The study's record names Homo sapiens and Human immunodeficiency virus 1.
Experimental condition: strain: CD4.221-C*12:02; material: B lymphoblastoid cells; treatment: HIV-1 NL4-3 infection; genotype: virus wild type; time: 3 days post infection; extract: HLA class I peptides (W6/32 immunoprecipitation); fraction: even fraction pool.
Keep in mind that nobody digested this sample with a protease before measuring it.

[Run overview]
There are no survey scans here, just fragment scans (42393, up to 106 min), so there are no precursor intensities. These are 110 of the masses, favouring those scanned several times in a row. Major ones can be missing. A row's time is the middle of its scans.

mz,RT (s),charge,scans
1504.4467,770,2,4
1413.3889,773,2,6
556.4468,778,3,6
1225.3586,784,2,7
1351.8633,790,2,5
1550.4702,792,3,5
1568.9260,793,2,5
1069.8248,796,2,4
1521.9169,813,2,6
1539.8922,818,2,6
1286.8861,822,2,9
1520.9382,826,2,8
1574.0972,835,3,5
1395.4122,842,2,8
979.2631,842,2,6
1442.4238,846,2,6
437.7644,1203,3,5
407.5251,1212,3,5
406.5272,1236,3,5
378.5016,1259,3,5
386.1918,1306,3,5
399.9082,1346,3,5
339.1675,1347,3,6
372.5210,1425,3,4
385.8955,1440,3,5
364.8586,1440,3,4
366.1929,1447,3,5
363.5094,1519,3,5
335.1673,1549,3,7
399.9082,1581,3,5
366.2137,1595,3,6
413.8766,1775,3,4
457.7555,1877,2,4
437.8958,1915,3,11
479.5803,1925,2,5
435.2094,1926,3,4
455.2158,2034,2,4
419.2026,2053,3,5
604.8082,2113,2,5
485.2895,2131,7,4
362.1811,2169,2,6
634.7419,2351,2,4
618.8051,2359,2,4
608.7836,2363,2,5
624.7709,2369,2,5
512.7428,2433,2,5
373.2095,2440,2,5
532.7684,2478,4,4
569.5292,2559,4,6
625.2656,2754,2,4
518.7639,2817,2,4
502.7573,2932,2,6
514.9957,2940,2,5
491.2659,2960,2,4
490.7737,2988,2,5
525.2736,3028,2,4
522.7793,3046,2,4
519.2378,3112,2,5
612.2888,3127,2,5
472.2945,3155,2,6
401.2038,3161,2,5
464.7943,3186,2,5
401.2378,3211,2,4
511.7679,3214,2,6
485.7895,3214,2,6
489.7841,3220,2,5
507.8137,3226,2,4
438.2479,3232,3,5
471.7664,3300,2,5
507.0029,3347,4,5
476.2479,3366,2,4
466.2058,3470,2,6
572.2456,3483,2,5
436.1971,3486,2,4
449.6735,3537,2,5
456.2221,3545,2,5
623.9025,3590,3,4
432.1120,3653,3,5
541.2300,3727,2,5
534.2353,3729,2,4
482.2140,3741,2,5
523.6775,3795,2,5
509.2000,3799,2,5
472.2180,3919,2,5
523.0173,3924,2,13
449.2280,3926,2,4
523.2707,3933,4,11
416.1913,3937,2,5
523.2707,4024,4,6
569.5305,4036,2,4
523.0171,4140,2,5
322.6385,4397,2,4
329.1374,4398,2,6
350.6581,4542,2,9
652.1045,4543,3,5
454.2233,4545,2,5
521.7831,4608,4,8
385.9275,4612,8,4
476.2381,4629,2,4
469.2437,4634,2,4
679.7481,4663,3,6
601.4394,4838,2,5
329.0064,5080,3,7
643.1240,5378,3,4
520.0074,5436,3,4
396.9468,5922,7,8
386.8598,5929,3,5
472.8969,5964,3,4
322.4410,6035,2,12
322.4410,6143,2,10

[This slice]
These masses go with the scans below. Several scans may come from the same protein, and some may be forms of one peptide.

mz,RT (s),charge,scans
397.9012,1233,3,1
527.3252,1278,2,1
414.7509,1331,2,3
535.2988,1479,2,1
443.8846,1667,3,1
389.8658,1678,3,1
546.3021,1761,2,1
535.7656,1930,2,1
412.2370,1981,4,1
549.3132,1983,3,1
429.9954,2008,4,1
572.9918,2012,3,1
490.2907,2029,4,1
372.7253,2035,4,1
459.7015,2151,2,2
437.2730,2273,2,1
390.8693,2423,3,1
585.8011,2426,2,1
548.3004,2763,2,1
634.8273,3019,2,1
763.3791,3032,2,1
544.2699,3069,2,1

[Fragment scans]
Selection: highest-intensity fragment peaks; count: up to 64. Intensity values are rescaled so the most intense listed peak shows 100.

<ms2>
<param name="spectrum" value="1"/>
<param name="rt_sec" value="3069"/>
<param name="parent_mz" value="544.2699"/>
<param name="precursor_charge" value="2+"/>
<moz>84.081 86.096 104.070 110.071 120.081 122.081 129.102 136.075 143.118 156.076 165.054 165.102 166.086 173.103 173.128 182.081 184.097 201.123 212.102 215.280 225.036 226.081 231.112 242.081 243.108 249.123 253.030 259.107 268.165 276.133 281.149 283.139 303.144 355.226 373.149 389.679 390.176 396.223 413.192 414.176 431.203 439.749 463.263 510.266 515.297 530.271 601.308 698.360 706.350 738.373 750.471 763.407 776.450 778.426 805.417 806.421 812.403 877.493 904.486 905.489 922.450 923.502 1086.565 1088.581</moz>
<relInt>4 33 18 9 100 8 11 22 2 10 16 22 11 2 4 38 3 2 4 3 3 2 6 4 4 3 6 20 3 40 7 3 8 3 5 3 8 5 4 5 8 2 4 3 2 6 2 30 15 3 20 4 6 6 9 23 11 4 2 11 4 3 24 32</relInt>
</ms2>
Assigned peaks: 156.076 = y(1); 303.144 = y(2); 431.203 = y(3); 530.271 = y(4); 601.308 = y(5); 698.360 = y(6); 812.403 = y(7); 276.133 = b(2); 390.176 = b(3); 413.192 = y(3)-H2O; 414.176 = y(3)-NH3; 259.107 = b(2)-NH3; 373.149 = b(3)-NH3; 268.165 = internal PAV; 283.139 = internal NPA; 396.223 = internal PAVQ; 110.071 = imm(H); 120.081 = imm(F)
Possible sequences:
1) FQNPAVQFH	0.99
Protein: FAD synthase (FLAD1, Q8NFF5)

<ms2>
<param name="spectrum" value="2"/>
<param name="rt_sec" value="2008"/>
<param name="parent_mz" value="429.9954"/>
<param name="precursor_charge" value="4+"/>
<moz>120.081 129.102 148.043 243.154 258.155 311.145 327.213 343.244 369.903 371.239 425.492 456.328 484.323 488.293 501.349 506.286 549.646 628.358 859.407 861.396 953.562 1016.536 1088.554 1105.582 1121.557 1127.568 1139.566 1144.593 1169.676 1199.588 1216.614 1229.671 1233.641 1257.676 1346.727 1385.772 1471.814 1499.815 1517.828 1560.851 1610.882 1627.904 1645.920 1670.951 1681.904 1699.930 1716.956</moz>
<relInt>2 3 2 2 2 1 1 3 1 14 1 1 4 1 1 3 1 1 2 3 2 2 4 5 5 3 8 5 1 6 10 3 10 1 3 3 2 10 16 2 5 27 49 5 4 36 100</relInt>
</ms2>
Assigned peaks: 488.293 = y(4); 1105.582 = y(9); 1233.641 = y(10); 1346.727 = y(11); 1560.851 = y(13); 258.155 = b(2); 371.239 = b(3); 484.323 = b(4); 953.562 = b(8); 1229.671 = b(10); 1385.772 = b(11); 1499.815 = b(12); 1627.904 = b(13); 1016.536 = y(8)-H2O; 1088.554 = y(9)-NH3; 1216.614 = y(10)-NH3; 1610.882 = b(13)-NH3; 343.244 = a(3); 456.328 = a(4); 1471.814 = a(12); 425.492 = precursor-H2O⁴⁺; 1716.956 = precursor; 120.081 = imm(F)
Possible sequences:
1) RTLLQARNFERNKA	0.99
Protein: C-C chemokine receptor type 7 (CCR7, P32248)

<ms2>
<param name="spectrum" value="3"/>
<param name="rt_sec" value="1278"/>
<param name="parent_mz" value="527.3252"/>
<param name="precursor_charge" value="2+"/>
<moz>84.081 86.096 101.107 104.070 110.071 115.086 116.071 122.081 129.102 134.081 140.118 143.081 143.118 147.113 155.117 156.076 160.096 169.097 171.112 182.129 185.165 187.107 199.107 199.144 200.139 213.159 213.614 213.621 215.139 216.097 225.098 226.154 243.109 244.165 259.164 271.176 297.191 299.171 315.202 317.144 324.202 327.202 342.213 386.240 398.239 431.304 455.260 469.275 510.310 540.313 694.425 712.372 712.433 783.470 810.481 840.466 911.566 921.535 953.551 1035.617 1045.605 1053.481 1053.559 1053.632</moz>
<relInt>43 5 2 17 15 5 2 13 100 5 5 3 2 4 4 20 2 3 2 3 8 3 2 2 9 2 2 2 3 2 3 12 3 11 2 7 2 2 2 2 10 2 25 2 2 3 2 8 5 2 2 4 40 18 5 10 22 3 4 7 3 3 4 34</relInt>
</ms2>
Assigned peaks: 147.113 = y(1); 244.165 = y(2); 315.202 = y(3); 386.240 = y(4); 712.433 = y(7); 783.470 = y(8); 911.566 = y(9); 143.081 = b(2); 271.176 = b(3); 342.213 = b(4); 540.313 = b(6); 810.481 = b(9); 129.102 = y(1)-H2O; 226.154 = y(2)-H2O; 297.191 = y(3)-H2O; 694.425 = y(7)-H2O; 324.202 = b(4)-H2O; 115.086 = a(2); 1053.632 = precursor; 327.202 = internal PTK; 398.239 = internal KAPT; 469.275 = internal PTKAA; 84.081 = imm(K-NH3); 101.107 = imm(K)
Possible sequences:
1) AAKAPTKAAPK	0.99
Protein: Large ribosomal subunit protein eL24 (RPL24, P83731)

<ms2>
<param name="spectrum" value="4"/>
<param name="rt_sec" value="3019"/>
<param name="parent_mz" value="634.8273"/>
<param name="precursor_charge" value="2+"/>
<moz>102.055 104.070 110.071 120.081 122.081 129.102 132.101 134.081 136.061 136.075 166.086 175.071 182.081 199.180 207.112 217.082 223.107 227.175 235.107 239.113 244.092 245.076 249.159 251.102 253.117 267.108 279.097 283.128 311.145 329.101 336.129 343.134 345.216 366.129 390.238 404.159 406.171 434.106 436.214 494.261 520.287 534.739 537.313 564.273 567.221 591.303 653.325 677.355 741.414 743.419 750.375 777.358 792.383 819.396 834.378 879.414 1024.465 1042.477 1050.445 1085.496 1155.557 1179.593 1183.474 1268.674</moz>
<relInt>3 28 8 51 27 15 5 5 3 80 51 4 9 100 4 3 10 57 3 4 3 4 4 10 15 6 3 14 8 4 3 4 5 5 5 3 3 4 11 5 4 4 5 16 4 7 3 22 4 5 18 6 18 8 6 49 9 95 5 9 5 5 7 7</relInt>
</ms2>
Assigned peaks: 436.214 = y(4); 564.273 = y(5); 677.355 = y(6); 792.383 = y(7); 879.414 = y(8); 1042.477 = y(9); 1155.557 = y(10); 227.175 = b(2); 390.238 = b(3); 175.071 = y(2)-H2O; 1024.465 = y(9)-H2O; 199.180 = a(2); 223.107 = internal YS-CO; 251.102 = internal YS; 366.129 = internal YSD; 136.075 = imm(Y)
Possible sequences:
1) LLYSDLQRSSS	0.99
Protein: C-C chemokine receptor type 7 (CCR7, P32248)

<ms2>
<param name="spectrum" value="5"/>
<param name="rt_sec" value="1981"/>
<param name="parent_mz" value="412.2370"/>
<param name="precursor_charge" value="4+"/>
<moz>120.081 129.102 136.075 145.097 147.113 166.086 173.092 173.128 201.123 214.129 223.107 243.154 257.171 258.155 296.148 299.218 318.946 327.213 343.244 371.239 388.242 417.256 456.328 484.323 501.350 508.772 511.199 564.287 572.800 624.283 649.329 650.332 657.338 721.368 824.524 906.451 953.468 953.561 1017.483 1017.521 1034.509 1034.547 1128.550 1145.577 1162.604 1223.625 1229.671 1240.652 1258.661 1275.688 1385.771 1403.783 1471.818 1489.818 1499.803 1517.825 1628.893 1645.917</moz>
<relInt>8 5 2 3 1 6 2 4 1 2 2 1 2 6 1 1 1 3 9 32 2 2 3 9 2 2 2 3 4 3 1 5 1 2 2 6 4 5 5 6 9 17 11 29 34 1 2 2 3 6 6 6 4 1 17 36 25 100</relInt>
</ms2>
Relative to scan 2, this peptide measures about 71.03 Da lighter. The peaks in common include that scan's b(2), b(3), b(4), b(8), b(10), b(11) and b(12). Shifted by that mass: that scan's y(4) to 417.256 (y(3) here), y(9) to 1034.547 (y(8) here), y(10) to 1162.604 (y(9) here), y(11) to 1275.688 (y(10) here), y(13) to 1489.818 (y(12) here).
Assigned peaks: 147.113 = y(1); 417.256 = y(3); 1034.547 = y(8); 1162.604 = y(9); 1275.688 = y(10); 1489.818 = y(12); 258.155 = b(2); 371.239 = b(3); 484.323 = b(4); 953.561 = b(8); 1229.671 = b(10); 1385.771 = b(11); 1499.803 = b(12); 129.102 = y(1)-H2O; 1017.521 = y(8)-NH3; 508.772 = y(8)-H2O²⁺; 1145.577 = y(9)-NH3; 572.800 = y(9)-H2O²⁺; 1258.661 = y(10)-NH3; 1471.818 = y(12)-H2O; 343.244 = a(3); 456.328 = a(4); 1645.917 = precursor; 120.081 = imm(F)
Possible sequences:
1) RTLLQARNFERNK	0.99
Protein: C-C chemokine receptor type 7 (CCR7, P32248)

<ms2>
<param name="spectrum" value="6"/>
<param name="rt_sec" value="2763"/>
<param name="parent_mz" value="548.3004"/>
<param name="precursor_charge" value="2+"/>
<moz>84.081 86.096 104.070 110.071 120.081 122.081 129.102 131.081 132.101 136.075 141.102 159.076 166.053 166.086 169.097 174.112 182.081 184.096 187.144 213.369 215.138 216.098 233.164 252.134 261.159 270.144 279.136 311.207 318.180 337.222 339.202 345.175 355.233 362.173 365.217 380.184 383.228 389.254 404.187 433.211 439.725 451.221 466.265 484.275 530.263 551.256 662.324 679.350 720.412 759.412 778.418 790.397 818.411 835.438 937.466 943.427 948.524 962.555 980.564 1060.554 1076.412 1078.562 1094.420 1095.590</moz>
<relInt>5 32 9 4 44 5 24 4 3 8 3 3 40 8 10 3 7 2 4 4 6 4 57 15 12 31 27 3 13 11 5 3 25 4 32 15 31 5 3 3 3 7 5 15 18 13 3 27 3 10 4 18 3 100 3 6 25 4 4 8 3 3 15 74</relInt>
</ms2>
Assigned peaks: 404.187 = y(3); 551.256 = y(4); 679.350 = y(5); 778.418 = y(6); 835.438 = y(7); 948.524 = y(8); 261.159 = b(2); 318.180 = b(3); 962.555 = b(8); 662.324 = y(5)-NH3; 818.411 = y(7)-NH3; 233.164 = a(2); 1095.590 = precursor; 84.081 = imm(K-NH3); 86.096 = imm(L/I); 120.081 = imm(F)
Possible sequences:
1) FIGVKFRND	0.99
Protein: C-C chemokine receptor type 7 (CCR7, P32248)

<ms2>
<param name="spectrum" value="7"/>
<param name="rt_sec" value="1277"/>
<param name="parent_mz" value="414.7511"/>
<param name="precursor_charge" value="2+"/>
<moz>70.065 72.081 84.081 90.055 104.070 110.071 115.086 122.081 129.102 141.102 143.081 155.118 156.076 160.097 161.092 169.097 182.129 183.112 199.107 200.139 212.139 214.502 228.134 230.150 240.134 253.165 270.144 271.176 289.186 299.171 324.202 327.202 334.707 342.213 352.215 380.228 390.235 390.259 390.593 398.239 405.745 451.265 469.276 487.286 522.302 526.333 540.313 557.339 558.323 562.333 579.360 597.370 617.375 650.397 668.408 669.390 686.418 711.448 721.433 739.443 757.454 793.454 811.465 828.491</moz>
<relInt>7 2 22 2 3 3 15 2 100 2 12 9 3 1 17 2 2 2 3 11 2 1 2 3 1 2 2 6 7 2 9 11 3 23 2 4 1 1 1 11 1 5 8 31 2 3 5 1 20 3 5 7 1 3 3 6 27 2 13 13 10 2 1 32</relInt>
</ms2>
Against scan 3, the neutral mass is about 225.15 Da lighter. The peaks in common include that scan's b(2), b(3), b(4) and b(6). Shifted by that mass: that scan's y(3) to 90.055 (y(1) here), y(4) to 161.092 (y(2) here), y(7) to 487.286 (y(5) here), y(8) to 558.323 (y(6) here), y(9) to 686.418 (y(7) here).
Assigned peaks: 90.055 = y(1); 161.092 = y(2); 289.186 = y(3); 390.235 = y(4); 487.286 = y(5); 558.323 = y(6); 686.418 = y(7); 757.454 = y(8); 143.081 = b(2); 271.176 = b(3); 342.213 = b(4); 540.313 = b(6); 668.408 = b(7); 334.707 = b(7)²⁺; 739.443 = b(8); 469.276 = y(5)-H2O; 669.390 = y(7)-NH3; 253.165 = b(3)-H2O; 324.202 = b(4)-H2O; 522.302 = b(6)-H2O; 650.397 = b(7)-H2O; 721.433 = b(8)-H2O; 115.086 = a(2); 711.448 = a(8); 405.745 = precursor-H2O²⁺; 828.491 = precursor; 141.102 = internal AP-CO; 169.097 = internal AP; 199.107 = internal PT; 200.139 = internal AK; 212.139 = internal TK-H2O; 230.150 = internal TK; 270.144 = internal APT; 327.202 = internal PTK; 398.239 = internal KAPT; 70.065 = imm(P); 84.081 = imm(K-NH3)
Possible sequences:
1) AAKAPTKAA	0.99
Protein: Large ribosomal subunit protein eL24 (RPL24, P83731)

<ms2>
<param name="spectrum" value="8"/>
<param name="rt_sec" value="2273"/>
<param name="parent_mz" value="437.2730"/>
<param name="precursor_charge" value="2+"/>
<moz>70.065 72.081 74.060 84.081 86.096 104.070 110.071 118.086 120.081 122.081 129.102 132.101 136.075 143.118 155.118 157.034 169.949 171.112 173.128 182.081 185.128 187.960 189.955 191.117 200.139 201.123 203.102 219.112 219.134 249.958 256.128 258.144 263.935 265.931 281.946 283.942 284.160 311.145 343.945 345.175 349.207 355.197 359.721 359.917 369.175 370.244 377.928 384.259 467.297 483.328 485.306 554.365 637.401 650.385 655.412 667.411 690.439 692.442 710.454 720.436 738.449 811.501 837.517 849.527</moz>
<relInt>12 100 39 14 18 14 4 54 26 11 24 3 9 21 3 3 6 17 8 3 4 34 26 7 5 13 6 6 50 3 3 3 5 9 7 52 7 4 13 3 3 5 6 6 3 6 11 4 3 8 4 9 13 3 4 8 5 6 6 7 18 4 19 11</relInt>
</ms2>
Assigned peaks: 118.086 = y(1); 219.134 = y(2); 171.112 = b(2); 370.244 = b(4); 483.328 = b(5); 554.365 = b(6); 655.412 = b(7); 201.123 = y(2)-H2O; 637.401 = b(7)-H2O; 738.449 = b(8)-H2O; 143.118 = a(2); 185.128 = internal AI; 200.139 = internal AK; 203.102 = internal TT; 384.259 = internal AKAI; 72.081 = imm(V); 74.060 = imm(T); 84.081 = imm(K-NH3); 86.096 = imm(L/I)
Possible sequences:
1) VAKAIATTV	0.99
Protein: Peroxisomal membrane protein PMP34 (SLC25A17, O43808)

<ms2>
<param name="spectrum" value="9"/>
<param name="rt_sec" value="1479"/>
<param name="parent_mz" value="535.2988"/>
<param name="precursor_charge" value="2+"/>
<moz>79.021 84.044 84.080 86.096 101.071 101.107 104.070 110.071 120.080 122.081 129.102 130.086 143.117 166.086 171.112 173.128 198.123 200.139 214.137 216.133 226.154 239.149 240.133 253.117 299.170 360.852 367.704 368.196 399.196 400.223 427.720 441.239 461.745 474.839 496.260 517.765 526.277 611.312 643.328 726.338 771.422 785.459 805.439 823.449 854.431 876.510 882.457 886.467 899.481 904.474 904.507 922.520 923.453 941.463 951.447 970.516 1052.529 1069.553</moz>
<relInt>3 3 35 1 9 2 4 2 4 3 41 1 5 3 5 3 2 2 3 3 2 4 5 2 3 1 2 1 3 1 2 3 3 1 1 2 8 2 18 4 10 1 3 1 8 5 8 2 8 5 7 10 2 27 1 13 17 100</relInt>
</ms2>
Assigned peaks: 166.086 = y(1); 643.328 = y(5); 771.422 = y(6); 899.481 = y(7); 970.516 = y(8); 171.112 = b(2); 299.170 = b(3); 214.137 = b(4)²⁺; 904.507 = b(8); 882.457 = y(7)-NH3; 441.239 = y(7)-H2O²⁺; 143.117 = a(2); 876.510 = a(8); 84.044 = imm(Q-NH3); 84.080 = imm(K-NH3); 101.071 = imm(Q); 101.107 = imm(K); 110.071 = imm(H); 120.080 = imm(F)
Possible sequences:
1) VAQKPRSHF	0.99
Protein: Myb-related protein B (MYBL2, P10244)

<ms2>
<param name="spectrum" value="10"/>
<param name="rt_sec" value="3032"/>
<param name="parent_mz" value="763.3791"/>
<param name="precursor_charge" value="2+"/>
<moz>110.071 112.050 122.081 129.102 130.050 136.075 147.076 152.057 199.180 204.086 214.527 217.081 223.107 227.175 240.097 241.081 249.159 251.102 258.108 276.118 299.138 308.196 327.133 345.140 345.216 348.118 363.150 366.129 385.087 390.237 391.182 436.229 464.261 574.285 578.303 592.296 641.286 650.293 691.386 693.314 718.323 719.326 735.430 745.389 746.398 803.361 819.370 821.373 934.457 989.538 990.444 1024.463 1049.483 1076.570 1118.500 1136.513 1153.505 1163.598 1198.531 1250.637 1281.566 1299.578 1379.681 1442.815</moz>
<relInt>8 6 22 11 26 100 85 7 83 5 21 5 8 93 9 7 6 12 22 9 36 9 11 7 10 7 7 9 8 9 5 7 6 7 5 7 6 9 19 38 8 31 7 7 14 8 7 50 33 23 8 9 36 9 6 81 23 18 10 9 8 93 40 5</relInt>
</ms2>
Compared with scan 4, the neutral mass is about 257.10 Da heavier. Recurring here: that scan's b(2) and b(3). Shifted by that mass: scan 4's y(4) to 693.314 (y(6) here), y(5) to 821.373 (y(7) here), y(6) to 934.457 (y(8) here), y(7) to 1049.483 (y(9) here), y(8) to 1136.513 (y(10) here).
Assigned peaks: 147.076 = y(1); 276.118 = y(2); 363.150 = y(3); 693.314 = y(6); 821.373 = y(7); 934.457 = y(8); 1049.483 = y(9); 1136.513 = y(10); 1299.578 = y(11); 650.293 = y(11)²⁺; 227.175 = b(2); 390.237 = b(3); 592.296 = b(5); 989.538 = b(8); 1076.570 = b(9); 1163.598 = b(10); 1250.637 = b(11); 1379.681 = b(12); 130.050 = y(1)-NH3; 258.108 = y(2)-H2O; 345.140 = y(3)-H2O; 803.361 = y(7)-H2O; 1118.500 = y(10)-H2O; 1281.566 = y(11)-H2O; 641.286 = y(11)-H2O²⁺; 574.285 = b(5)-H2O; 199.180 = a(2); 217.081 = internal SE; 223.107 = internal YS-CO; 251.102 = internal YS; 348.118 = internal YSD-H2O; 366.129 = internal YSD; 136.075 = imm(Y)
Possible sequences:
1) LLYSDLQRSSSEQ	0.99
Protein: C-C chemokine receptor type 7 (CCR7, P32248)

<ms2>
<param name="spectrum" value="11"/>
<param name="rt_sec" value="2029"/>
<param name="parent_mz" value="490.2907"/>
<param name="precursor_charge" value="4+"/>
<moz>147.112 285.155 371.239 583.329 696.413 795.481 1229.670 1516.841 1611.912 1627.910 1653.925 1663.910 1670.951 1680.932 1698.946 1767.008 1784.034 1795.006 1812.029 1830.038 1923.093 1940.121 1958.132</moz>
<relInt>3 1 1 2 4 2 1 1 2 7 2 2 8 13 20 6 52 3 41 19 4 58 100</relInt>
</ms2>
Compared with scan 2, the neutral mass is about 241.18 Da heavier. The peaks in common include scan 2's b(3), b(10) and b(13).
Assigned peaks: 147.112 = y(1); 371.239 = b(3); 1229.670 = b(10); 1627.910 = b(13); 1698.946 = b(14); 1812.029 = b(15); 1784.034 = y(15)-H2O; 1680.932 = b(14)-H2O; 1795.006 = b(15)-NH3; 1670.951 = a(14); 1958.132 = precursor
Possible sequences:
1) RTLLQARNFERNKAIK	0.90
Protein: C-C chemokine receptor type 7 (CCR7, P32248)

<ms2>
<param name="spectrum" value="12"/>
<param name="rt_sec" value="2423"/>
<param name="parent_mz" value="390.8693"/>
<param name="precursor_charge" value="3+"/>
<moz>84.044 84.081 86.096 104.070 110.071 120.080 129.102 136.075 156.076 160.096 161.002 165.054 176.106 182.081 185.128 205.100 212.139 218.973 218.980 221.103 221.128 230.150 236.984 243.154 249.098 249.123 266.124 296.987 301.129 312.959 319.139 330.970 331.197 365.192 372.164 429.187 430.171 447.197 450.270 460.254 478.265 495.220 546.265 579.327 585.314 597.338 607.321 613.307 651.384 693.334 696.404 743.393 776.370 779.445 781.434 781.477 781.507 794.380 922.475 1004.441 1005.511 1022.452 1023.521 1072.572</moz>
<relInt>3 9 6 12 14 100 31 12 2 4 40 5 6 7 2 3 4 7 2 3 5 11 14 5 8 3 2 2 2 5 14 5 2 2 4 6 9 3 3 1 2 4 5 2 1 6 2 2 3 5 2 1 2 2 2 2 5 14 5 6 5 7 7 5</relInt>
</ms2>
Assigned peaks: 182.081 = y(1); 319.139 = y(2); 447.197 = y(3); 546.265 = y(4); 693.334 = y(5); 794.380 = y(6); 922.475 = y(7); 1023.521 = y(8); 249.123 = b(2); 478.265 = b(4); 301.129 = y(2)-H2O; 429.187 = y(3)-H2O; 430.171 = y(3)-NH3; 776.370 = y(6)-H2O; 1005.511 = y(8)-H2O; 460.254 = b(4)-H2O; 607.321 = b(5)-H2O; 221.128 = a(2); 450.270 = a(4); 212.139 = internal TK-H2O; 230.150 = internal TK; 266.124 = internal QH; 331.197 = internal TKT; 365.192 = internal VQH; 84.044 = imm(Q-NH3); 84.081 = imm(K-NH3); 110.071 = imm(H); 120.080 = imm(F); 136.075 = imm(Y)
Possible sequences:
1) FTKTFVQHY	0.99
Protein: E3 ubiquitin-protein ligase UBR3 (UBR3, Q6ZT12)

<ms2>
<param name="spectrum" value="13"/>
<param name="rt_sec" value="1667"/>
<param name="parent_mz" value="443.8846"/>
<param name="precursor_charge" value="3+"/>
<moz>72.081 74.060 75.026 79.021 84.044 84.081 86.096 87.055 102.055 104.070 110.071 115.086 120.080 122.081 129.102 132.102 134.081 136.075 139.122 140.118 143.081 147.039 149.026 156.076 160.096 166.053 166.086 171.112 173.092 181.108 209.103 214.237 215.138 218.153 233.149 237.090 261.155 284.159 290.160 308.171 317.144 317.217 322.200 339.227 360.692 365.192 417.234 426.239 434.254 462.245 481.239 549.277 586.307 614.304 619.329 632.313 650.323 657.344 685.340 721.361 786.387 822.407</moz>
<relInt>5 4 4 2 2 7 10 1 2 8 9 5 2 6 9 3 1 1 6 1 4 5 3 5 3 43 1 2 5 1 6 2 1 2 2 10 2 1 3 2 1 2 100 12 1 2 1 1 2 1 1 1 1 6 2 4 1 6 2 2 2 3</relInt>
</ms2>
Assigned peaks: none
Possible sequences: unknown

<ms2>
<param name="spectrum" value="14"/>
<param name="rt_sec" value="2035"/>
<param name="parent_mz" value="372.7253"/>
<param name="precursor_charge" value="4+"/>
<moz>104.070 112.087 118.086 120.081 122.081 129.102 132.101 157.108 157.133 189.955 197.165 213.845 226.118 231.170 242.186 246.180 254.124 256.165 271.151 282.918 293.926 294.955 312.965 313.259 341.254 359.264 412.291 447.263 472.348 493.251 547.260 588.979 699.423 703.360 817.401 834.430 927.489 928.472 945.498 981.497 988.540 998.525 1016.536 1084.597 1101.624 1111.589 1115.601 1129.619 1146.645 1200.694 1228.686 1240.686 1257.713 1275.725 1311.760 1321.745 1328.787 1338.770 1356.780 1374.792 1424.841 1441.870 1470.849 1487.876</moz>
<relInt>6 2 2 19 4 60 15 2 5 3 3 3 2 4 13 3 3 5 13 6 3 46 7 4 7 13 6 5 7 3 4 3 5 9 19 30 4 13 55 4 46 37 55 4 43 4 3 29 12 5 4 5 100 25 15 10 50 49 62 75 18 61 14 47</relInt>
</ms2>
Assigned peaks: 132.101 = y(1); 231.170 = y(2); 359.264 = y(3); 472.348 = y(4); 271.151 = b(2); 547.260 = b(4); 703.360 = b(5); 817.401 = b(6); 945.498 = b(7); 1016.536 = b(8); 1129.619 = b(9); 1257.713 = b(10); 1356.780 = b(11); 341.254 = y(3)-H2O; 254.124 = b(2)-NH3; 927.489 = b(7)-H2O; 928.472 = b(7)-NH3; 998.525 = b(8)-H2O; 1240.686 = b(10)-NH3; 1338.770 = b(11)-H2O; 988.540 = a(8); 1101.624 = a(9); 1328.787 = a(11); 1487.876 = precursor; 242.186 = internal IK; 412.291 = internal AIKV; 112.087 = imm(R-NH3); 120.081 = imm(F)
Possible sequences:
1) RNFERNKAIKVI	0.99
Protein: C-C chemokine receptor type 7 (CCR7, P32248)

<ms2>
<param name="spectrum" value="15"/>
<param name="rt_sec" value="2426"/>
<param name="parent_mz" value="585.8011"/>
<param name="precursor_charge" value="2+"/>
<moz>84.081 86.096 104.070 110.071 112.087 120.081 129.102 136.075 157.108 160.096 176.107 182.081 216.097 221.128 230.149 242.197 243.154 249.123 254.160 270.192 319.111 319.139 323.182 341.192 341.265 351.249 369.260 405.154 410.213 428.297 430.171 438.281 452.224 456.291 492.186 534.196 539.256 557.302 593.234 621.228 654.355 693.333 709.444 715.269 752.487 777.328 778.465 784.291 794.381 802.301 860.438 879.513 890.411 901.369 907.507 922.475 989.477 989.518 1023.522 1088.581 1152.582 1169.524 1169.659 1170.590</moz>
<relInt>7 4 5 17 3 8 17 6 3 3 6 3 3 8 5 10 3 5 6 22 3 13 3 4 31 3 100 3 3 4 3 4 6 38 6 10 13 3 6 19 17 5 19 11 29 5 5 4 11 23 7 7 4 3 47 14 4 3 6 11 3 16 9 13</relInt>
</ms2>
Same neutral mass as scan 12, in a different charge state and at about the same time. Recurring here: that scan's b(2), y(1), y(2), y(5), y(6), y(7) and y(8).
Assigned peaks: 182.081 = y(1); 319.139 = y(2); 693.333 = y(5); 794.381 = y(6); 922.475 = y(7); 1023.522 = y(8); 249.123 = b(2); 989.518 = b(8); 430.171 = y(3)-NH3; 221.128 = a(2); 1170.590 = precursor; 84.081 = imm(K-NH3); 110.071 = imm(H); 120.081 = imm(F); 136.075 = imm(Y)
Possible sequences:
1) FTKTFVQHY	0.90
Protein: E3 ubiquitin-protein ligase UBR3 (UBR3, Q6ZT12)

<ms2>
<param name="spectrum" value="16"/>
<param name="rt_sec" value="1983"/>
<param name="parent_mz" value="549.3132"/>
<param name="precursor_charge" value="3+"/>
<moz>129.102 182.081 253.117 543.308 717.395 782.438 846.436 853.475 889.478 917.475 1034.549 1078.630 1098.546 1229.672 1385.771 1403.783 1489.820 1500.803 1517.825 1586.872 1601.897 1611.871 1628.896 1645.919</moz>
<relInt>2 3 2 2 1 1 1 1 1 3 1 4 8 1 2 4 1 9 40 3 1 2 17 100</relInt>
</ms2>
The same neutral mass as scan 5, at another charge and at about the same time. Recurring here: that scan's b(10), b(11), y(8) and y(12).
Assigned peaks: 1034.549 = y(8); 1489.820 = y(12); 1229.672 = b(10); 1385.771 = b(11); 129.102 = y(1)-H2O; 543.308 = precursor-H2O³⁺; 1645.919 = precursor
Possible sequences:
1) RTLLQARNFERNK	0.90
Protein: C-C chemokine receptor type 7 (CCR7, P32248)

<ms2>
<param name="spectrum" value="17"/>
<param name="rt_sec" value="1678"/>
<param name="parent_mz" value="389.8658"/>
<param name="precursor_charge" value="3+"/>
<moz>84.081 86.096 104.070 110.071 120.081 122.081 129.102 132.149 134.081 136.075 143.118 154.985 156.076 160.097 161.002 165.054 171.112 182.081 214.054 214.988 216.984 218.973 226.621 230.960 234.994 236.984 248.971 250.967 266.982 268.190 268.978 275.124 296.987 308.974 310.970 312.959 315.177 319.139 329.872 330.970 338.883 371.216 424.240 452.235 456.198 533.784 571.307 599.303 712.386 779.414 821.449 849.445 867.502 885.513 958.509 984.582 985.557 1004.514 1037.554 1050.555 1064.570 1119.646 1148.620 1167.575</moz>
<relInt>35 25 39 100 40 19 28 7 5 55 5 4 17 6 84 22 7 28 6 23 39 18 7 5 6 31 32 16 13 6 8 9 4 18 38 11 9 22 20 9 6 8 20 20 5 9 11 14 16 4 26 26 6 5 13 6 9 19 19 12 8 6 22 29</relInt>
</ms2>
Assigned peaks: 182.081 = y(1); 319.139 = y(2); 456.198 = y(3); 315.177 = b(3); 452.235 = b(4); 226.621 = b(4)²⁺; 599.303 = b(5); 712.386 = b(6); 849.445 = b(7); 424.240 = a(4); 571.307 = a(5); 821.449 = a(7); 1167.575 = precursor; 86.096 = imm(L/I); 110.071 = imm(H); 120.081 = imm(F); 136.075 = imm(Y)
Possible sequences:
1) SARHFLHHY	0.99
Protein: Synaptic plasticity regulator PANTS (C22orf39, Q6P5X5)

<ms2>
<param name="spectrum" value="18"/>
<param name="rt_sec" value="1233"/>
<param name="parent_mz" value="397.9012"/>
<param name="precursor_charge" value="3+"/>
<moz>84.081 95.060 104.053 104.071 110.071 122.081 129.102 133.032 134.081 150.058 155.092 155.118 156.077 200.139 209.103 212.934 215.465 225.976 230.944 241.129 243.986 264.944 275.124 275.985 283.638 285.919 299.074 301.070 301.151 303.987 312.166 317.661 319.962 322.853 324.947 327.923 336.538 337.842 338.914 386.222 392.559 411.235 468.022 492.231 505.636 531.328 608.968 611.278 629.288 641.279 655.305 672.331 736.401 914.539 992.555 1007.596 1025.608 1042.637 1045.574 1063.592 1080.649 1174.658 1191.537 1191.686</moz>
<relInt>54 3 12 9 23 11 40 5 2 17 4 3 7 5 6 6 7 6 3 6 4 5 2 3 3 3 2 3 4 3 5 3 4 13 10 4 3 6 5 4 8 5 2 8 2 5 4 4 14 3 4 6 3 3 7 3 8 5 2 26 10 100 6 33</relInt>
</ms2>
Assigned peaks: 150.058 = y(1); 736.401 = y(7); 992.555 = y(9); 1063.592 = y(10); 200.139 = b(2); 1042.637 = b(10); 1045.574 = y(10)-H2O; 1025.608 = b(10)-NH3; 1191.686 = precursor; 84.081 = imm(K-NH3); 104.053 = imm(M)
Possible sequences:
1) KAKQASKKTAM	0.90
Protein: Large ribosomal subunit protein eL24 (RPL24, P83731)

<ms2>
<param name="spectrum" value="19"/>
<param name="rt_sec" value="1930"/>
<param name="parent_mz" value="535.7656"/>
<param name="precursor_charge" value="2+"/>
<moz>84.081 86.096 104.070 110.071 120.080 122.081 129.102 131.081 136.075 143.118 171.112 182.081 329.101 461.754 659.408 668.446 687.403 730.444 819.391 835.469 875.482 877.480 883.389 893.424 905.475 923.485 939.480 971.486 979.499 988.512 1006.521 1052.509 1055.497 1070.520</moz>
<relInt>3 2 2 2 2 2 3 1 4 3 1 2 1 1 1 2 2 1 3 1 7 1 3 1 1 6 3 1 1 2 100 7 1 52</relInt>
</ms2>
Assigned peaks: 171.112 = b(2); 687.403 = b(6); 905.475 = b(8); 883.389 = y(7)-NH3; 143.118 = a(2); 659.408 = a(6); 877.480 = a(8); 1070.520 = precursor; 120.080 = imm(F)
Possible sequences:
1) AVFRGRMSM[+15.9949]	0.50
2) AVFRGRM[+15.9949]SM	0.40
The peaks do not settle the modification site.
Protein: Tubulin beta chain (TUBB, P07437) (or a close relative)

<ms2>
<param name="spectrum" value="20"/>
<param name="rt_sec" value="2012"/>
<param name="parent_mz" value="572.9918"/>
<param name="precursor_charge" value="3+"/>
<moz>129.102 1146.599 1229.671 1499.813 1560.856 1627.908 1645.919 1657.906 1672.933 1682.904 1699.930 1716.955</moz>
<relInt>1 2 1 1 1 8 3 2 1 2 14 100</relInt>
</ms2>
Same neutral mass as scan 2, in a different charge state and at about the same time. Shared peaks include that scan's b(10), b(12), b(13) and y(13).
Assigned peaks: 1560.856 = y(13); 1229.671 = b(10); 1499.813 = b(12); 1627.908 = b(13); 1716.955 = precursor
Possible sequences:
1) RTLLQARNFERNKA	0.90
Protein: C-C chemokine receptor type 7 (CCR7, P32248)

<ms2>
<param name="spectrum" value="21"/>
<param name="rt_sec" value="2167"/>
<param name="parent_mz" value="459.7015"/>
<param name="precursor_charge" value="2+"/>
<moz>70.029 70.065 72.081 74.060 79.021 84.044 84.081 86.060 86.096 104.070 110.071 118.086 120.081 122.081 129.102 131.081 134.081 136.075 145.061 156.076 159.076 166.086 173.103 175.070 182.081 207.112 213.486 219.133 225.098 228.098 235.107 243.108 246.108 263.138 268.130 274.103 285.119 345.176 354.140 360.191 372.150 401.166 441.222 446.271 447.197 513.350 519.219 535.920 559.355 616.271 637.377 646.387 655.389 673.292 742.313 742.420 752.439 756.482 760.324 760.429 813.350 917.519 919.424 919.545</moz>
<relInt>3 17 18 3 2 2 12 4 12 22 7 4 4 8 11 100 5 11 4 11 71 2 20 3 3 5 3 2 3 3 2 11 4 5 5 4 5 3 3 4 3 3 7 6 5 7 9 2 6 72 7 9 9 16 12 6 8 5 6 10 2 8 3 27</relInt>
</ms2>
Assigned peaks: 156.076 = y(1); 243.108 = y(2); 372.150 = y(3); 519.219 = y(4); 616.271 = y(5); 673.292 = y(6); 760.324 = y(7); 159.076 = b(2); 246.108 = b(3); 225.098 = y(2)-H2O; 354.140 = y(3)-H2O; 742.313 = y(7)-H2O; 813.350 = y(8)-H2O; 228.098 = b(3)-H2O; 285.119 = b(4)-H2O; 131.081 = a(2); 145.061 = internal SG; 70.065 = imm(P); 84.044 = imm(E-H2O); 110.071 = imm(H); 120.081 = imm(F)
Possible sequences:
1) SASGPFESH	0.99
Protein: Proteasome maturation protein (POMP, Q9Y244)

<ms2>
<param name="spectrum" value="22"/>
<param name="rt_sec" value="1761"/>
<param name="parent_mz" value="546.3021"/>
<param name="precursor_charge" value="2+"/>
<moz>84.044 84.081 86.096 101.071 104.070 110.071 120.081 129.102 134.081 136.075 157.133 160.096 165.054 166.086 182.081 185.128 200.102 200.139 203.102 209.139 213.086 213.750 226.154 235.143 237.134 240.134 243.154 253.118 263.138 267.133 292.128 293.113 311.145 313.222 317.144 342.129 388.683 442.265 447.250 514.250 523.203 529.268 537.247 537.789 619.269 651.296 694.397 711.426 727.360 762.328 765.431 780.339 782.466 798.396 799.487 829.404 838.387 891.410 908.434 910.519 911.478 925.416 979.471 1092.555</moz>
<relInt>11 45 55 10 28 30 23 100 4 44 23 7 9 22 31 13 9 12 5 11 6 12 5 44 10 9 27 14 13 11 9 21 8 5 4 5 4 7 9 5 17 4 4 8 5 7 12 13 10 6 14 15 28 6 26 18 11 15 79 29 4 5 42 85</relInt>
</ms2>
Assigned peaks: 182.081 = y(1); 200.139 = b(2); 711.426 = b(6); 782.466 = b(7); 910.519 = b(8); 292.128 = y(2)-H2O; 293.113 = y(2)-NH3; 694.397 = b(6)-NH3; 765.431 = b(7)-NH3; 447.250 = b(8)-NH3²⁺; 537.789 = precursor-NH3²⁺; 84.044 = imm(Q-NH3); 84.081 = imm(K-NH3); 86.096 = imm(L/I); 101.071 = imm(Q); 136.075 = imm(Y)
Possible sequences:
1) KARNLQAQY	0.98
Protein: Vacuolar protein sorting-associated protein 33B (VPS33B, Q9H267)

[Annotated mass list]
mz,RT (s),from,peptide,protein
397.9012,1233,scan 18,KAKQASKKTAM,RPL24
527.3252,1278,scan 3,AAKAPTKAAPK,RPL24
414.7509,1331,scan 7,AAKAPTKAA,RPL24
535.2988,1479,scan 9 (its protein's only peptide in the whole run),VAQKPRSHF,MYBL2 (rests on one peptide)
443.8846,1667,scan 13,unlabelled,-
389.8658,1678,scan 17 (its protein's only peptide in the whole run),SARHFLHHY,C22orf39 (rests on one peptide)
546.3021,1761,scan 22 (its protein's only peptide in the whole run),KARNLQAQY,VPS33B (rests on one peptide)
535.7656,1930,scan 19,AVFRGRMSM[+15.9949] (site uncertain),TUBB (or a close relative)
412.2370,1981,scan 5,RTLLQARNFERNK,CCR7
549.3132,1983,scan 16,RTLLQARNFERNK,CCR7
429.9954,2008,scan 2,RTLLQARNFERNKA,CCR7
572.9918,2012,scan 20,RTLLQARNFERNKA,CCR7
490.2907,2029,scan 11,RTLLQARNFERNKAIK,CCR7
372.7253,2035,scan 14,RNFERNKAIKVI,CCR7
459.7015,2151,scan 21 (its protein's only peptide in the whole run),SASGPFESH,POMP (rests on one peptide)
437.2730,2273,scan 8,VAKAIATTV,SLC25A17
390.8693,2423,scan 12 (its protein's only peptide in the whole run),FTKTFVQHY,UBR3 (rests on one peptide)
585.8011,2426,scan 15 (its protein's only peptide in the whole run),FTKTFVQHY,UBR3 (rests on one peptide)
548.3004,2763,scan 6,FIGVKFRND,CCR7
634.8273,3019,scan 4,LLYSDLQRSSS,CCR7
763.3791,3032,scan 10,LLYSDLQRSSSEQ,CCR7
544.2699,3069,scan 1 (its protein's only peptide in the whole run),FQNPAVQFH,FLAD1 (rests on one peptide)

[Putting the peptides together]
- Scans 2, 4, 5, 6, 10, 11, 14, 16 and 20: 7 peptides of C-C chemokine receptor type 7 (CCR7, P32248). These scans cover residues 194-206, 248-265 and 328-336 of its 378 residues.
- Scans 3, 7 and 18: 3 peptides of Large ribosomal subunit protein eL24 (RPL24, P83731). These scans cover residues 117-127 and 129-139 of its 157 residues.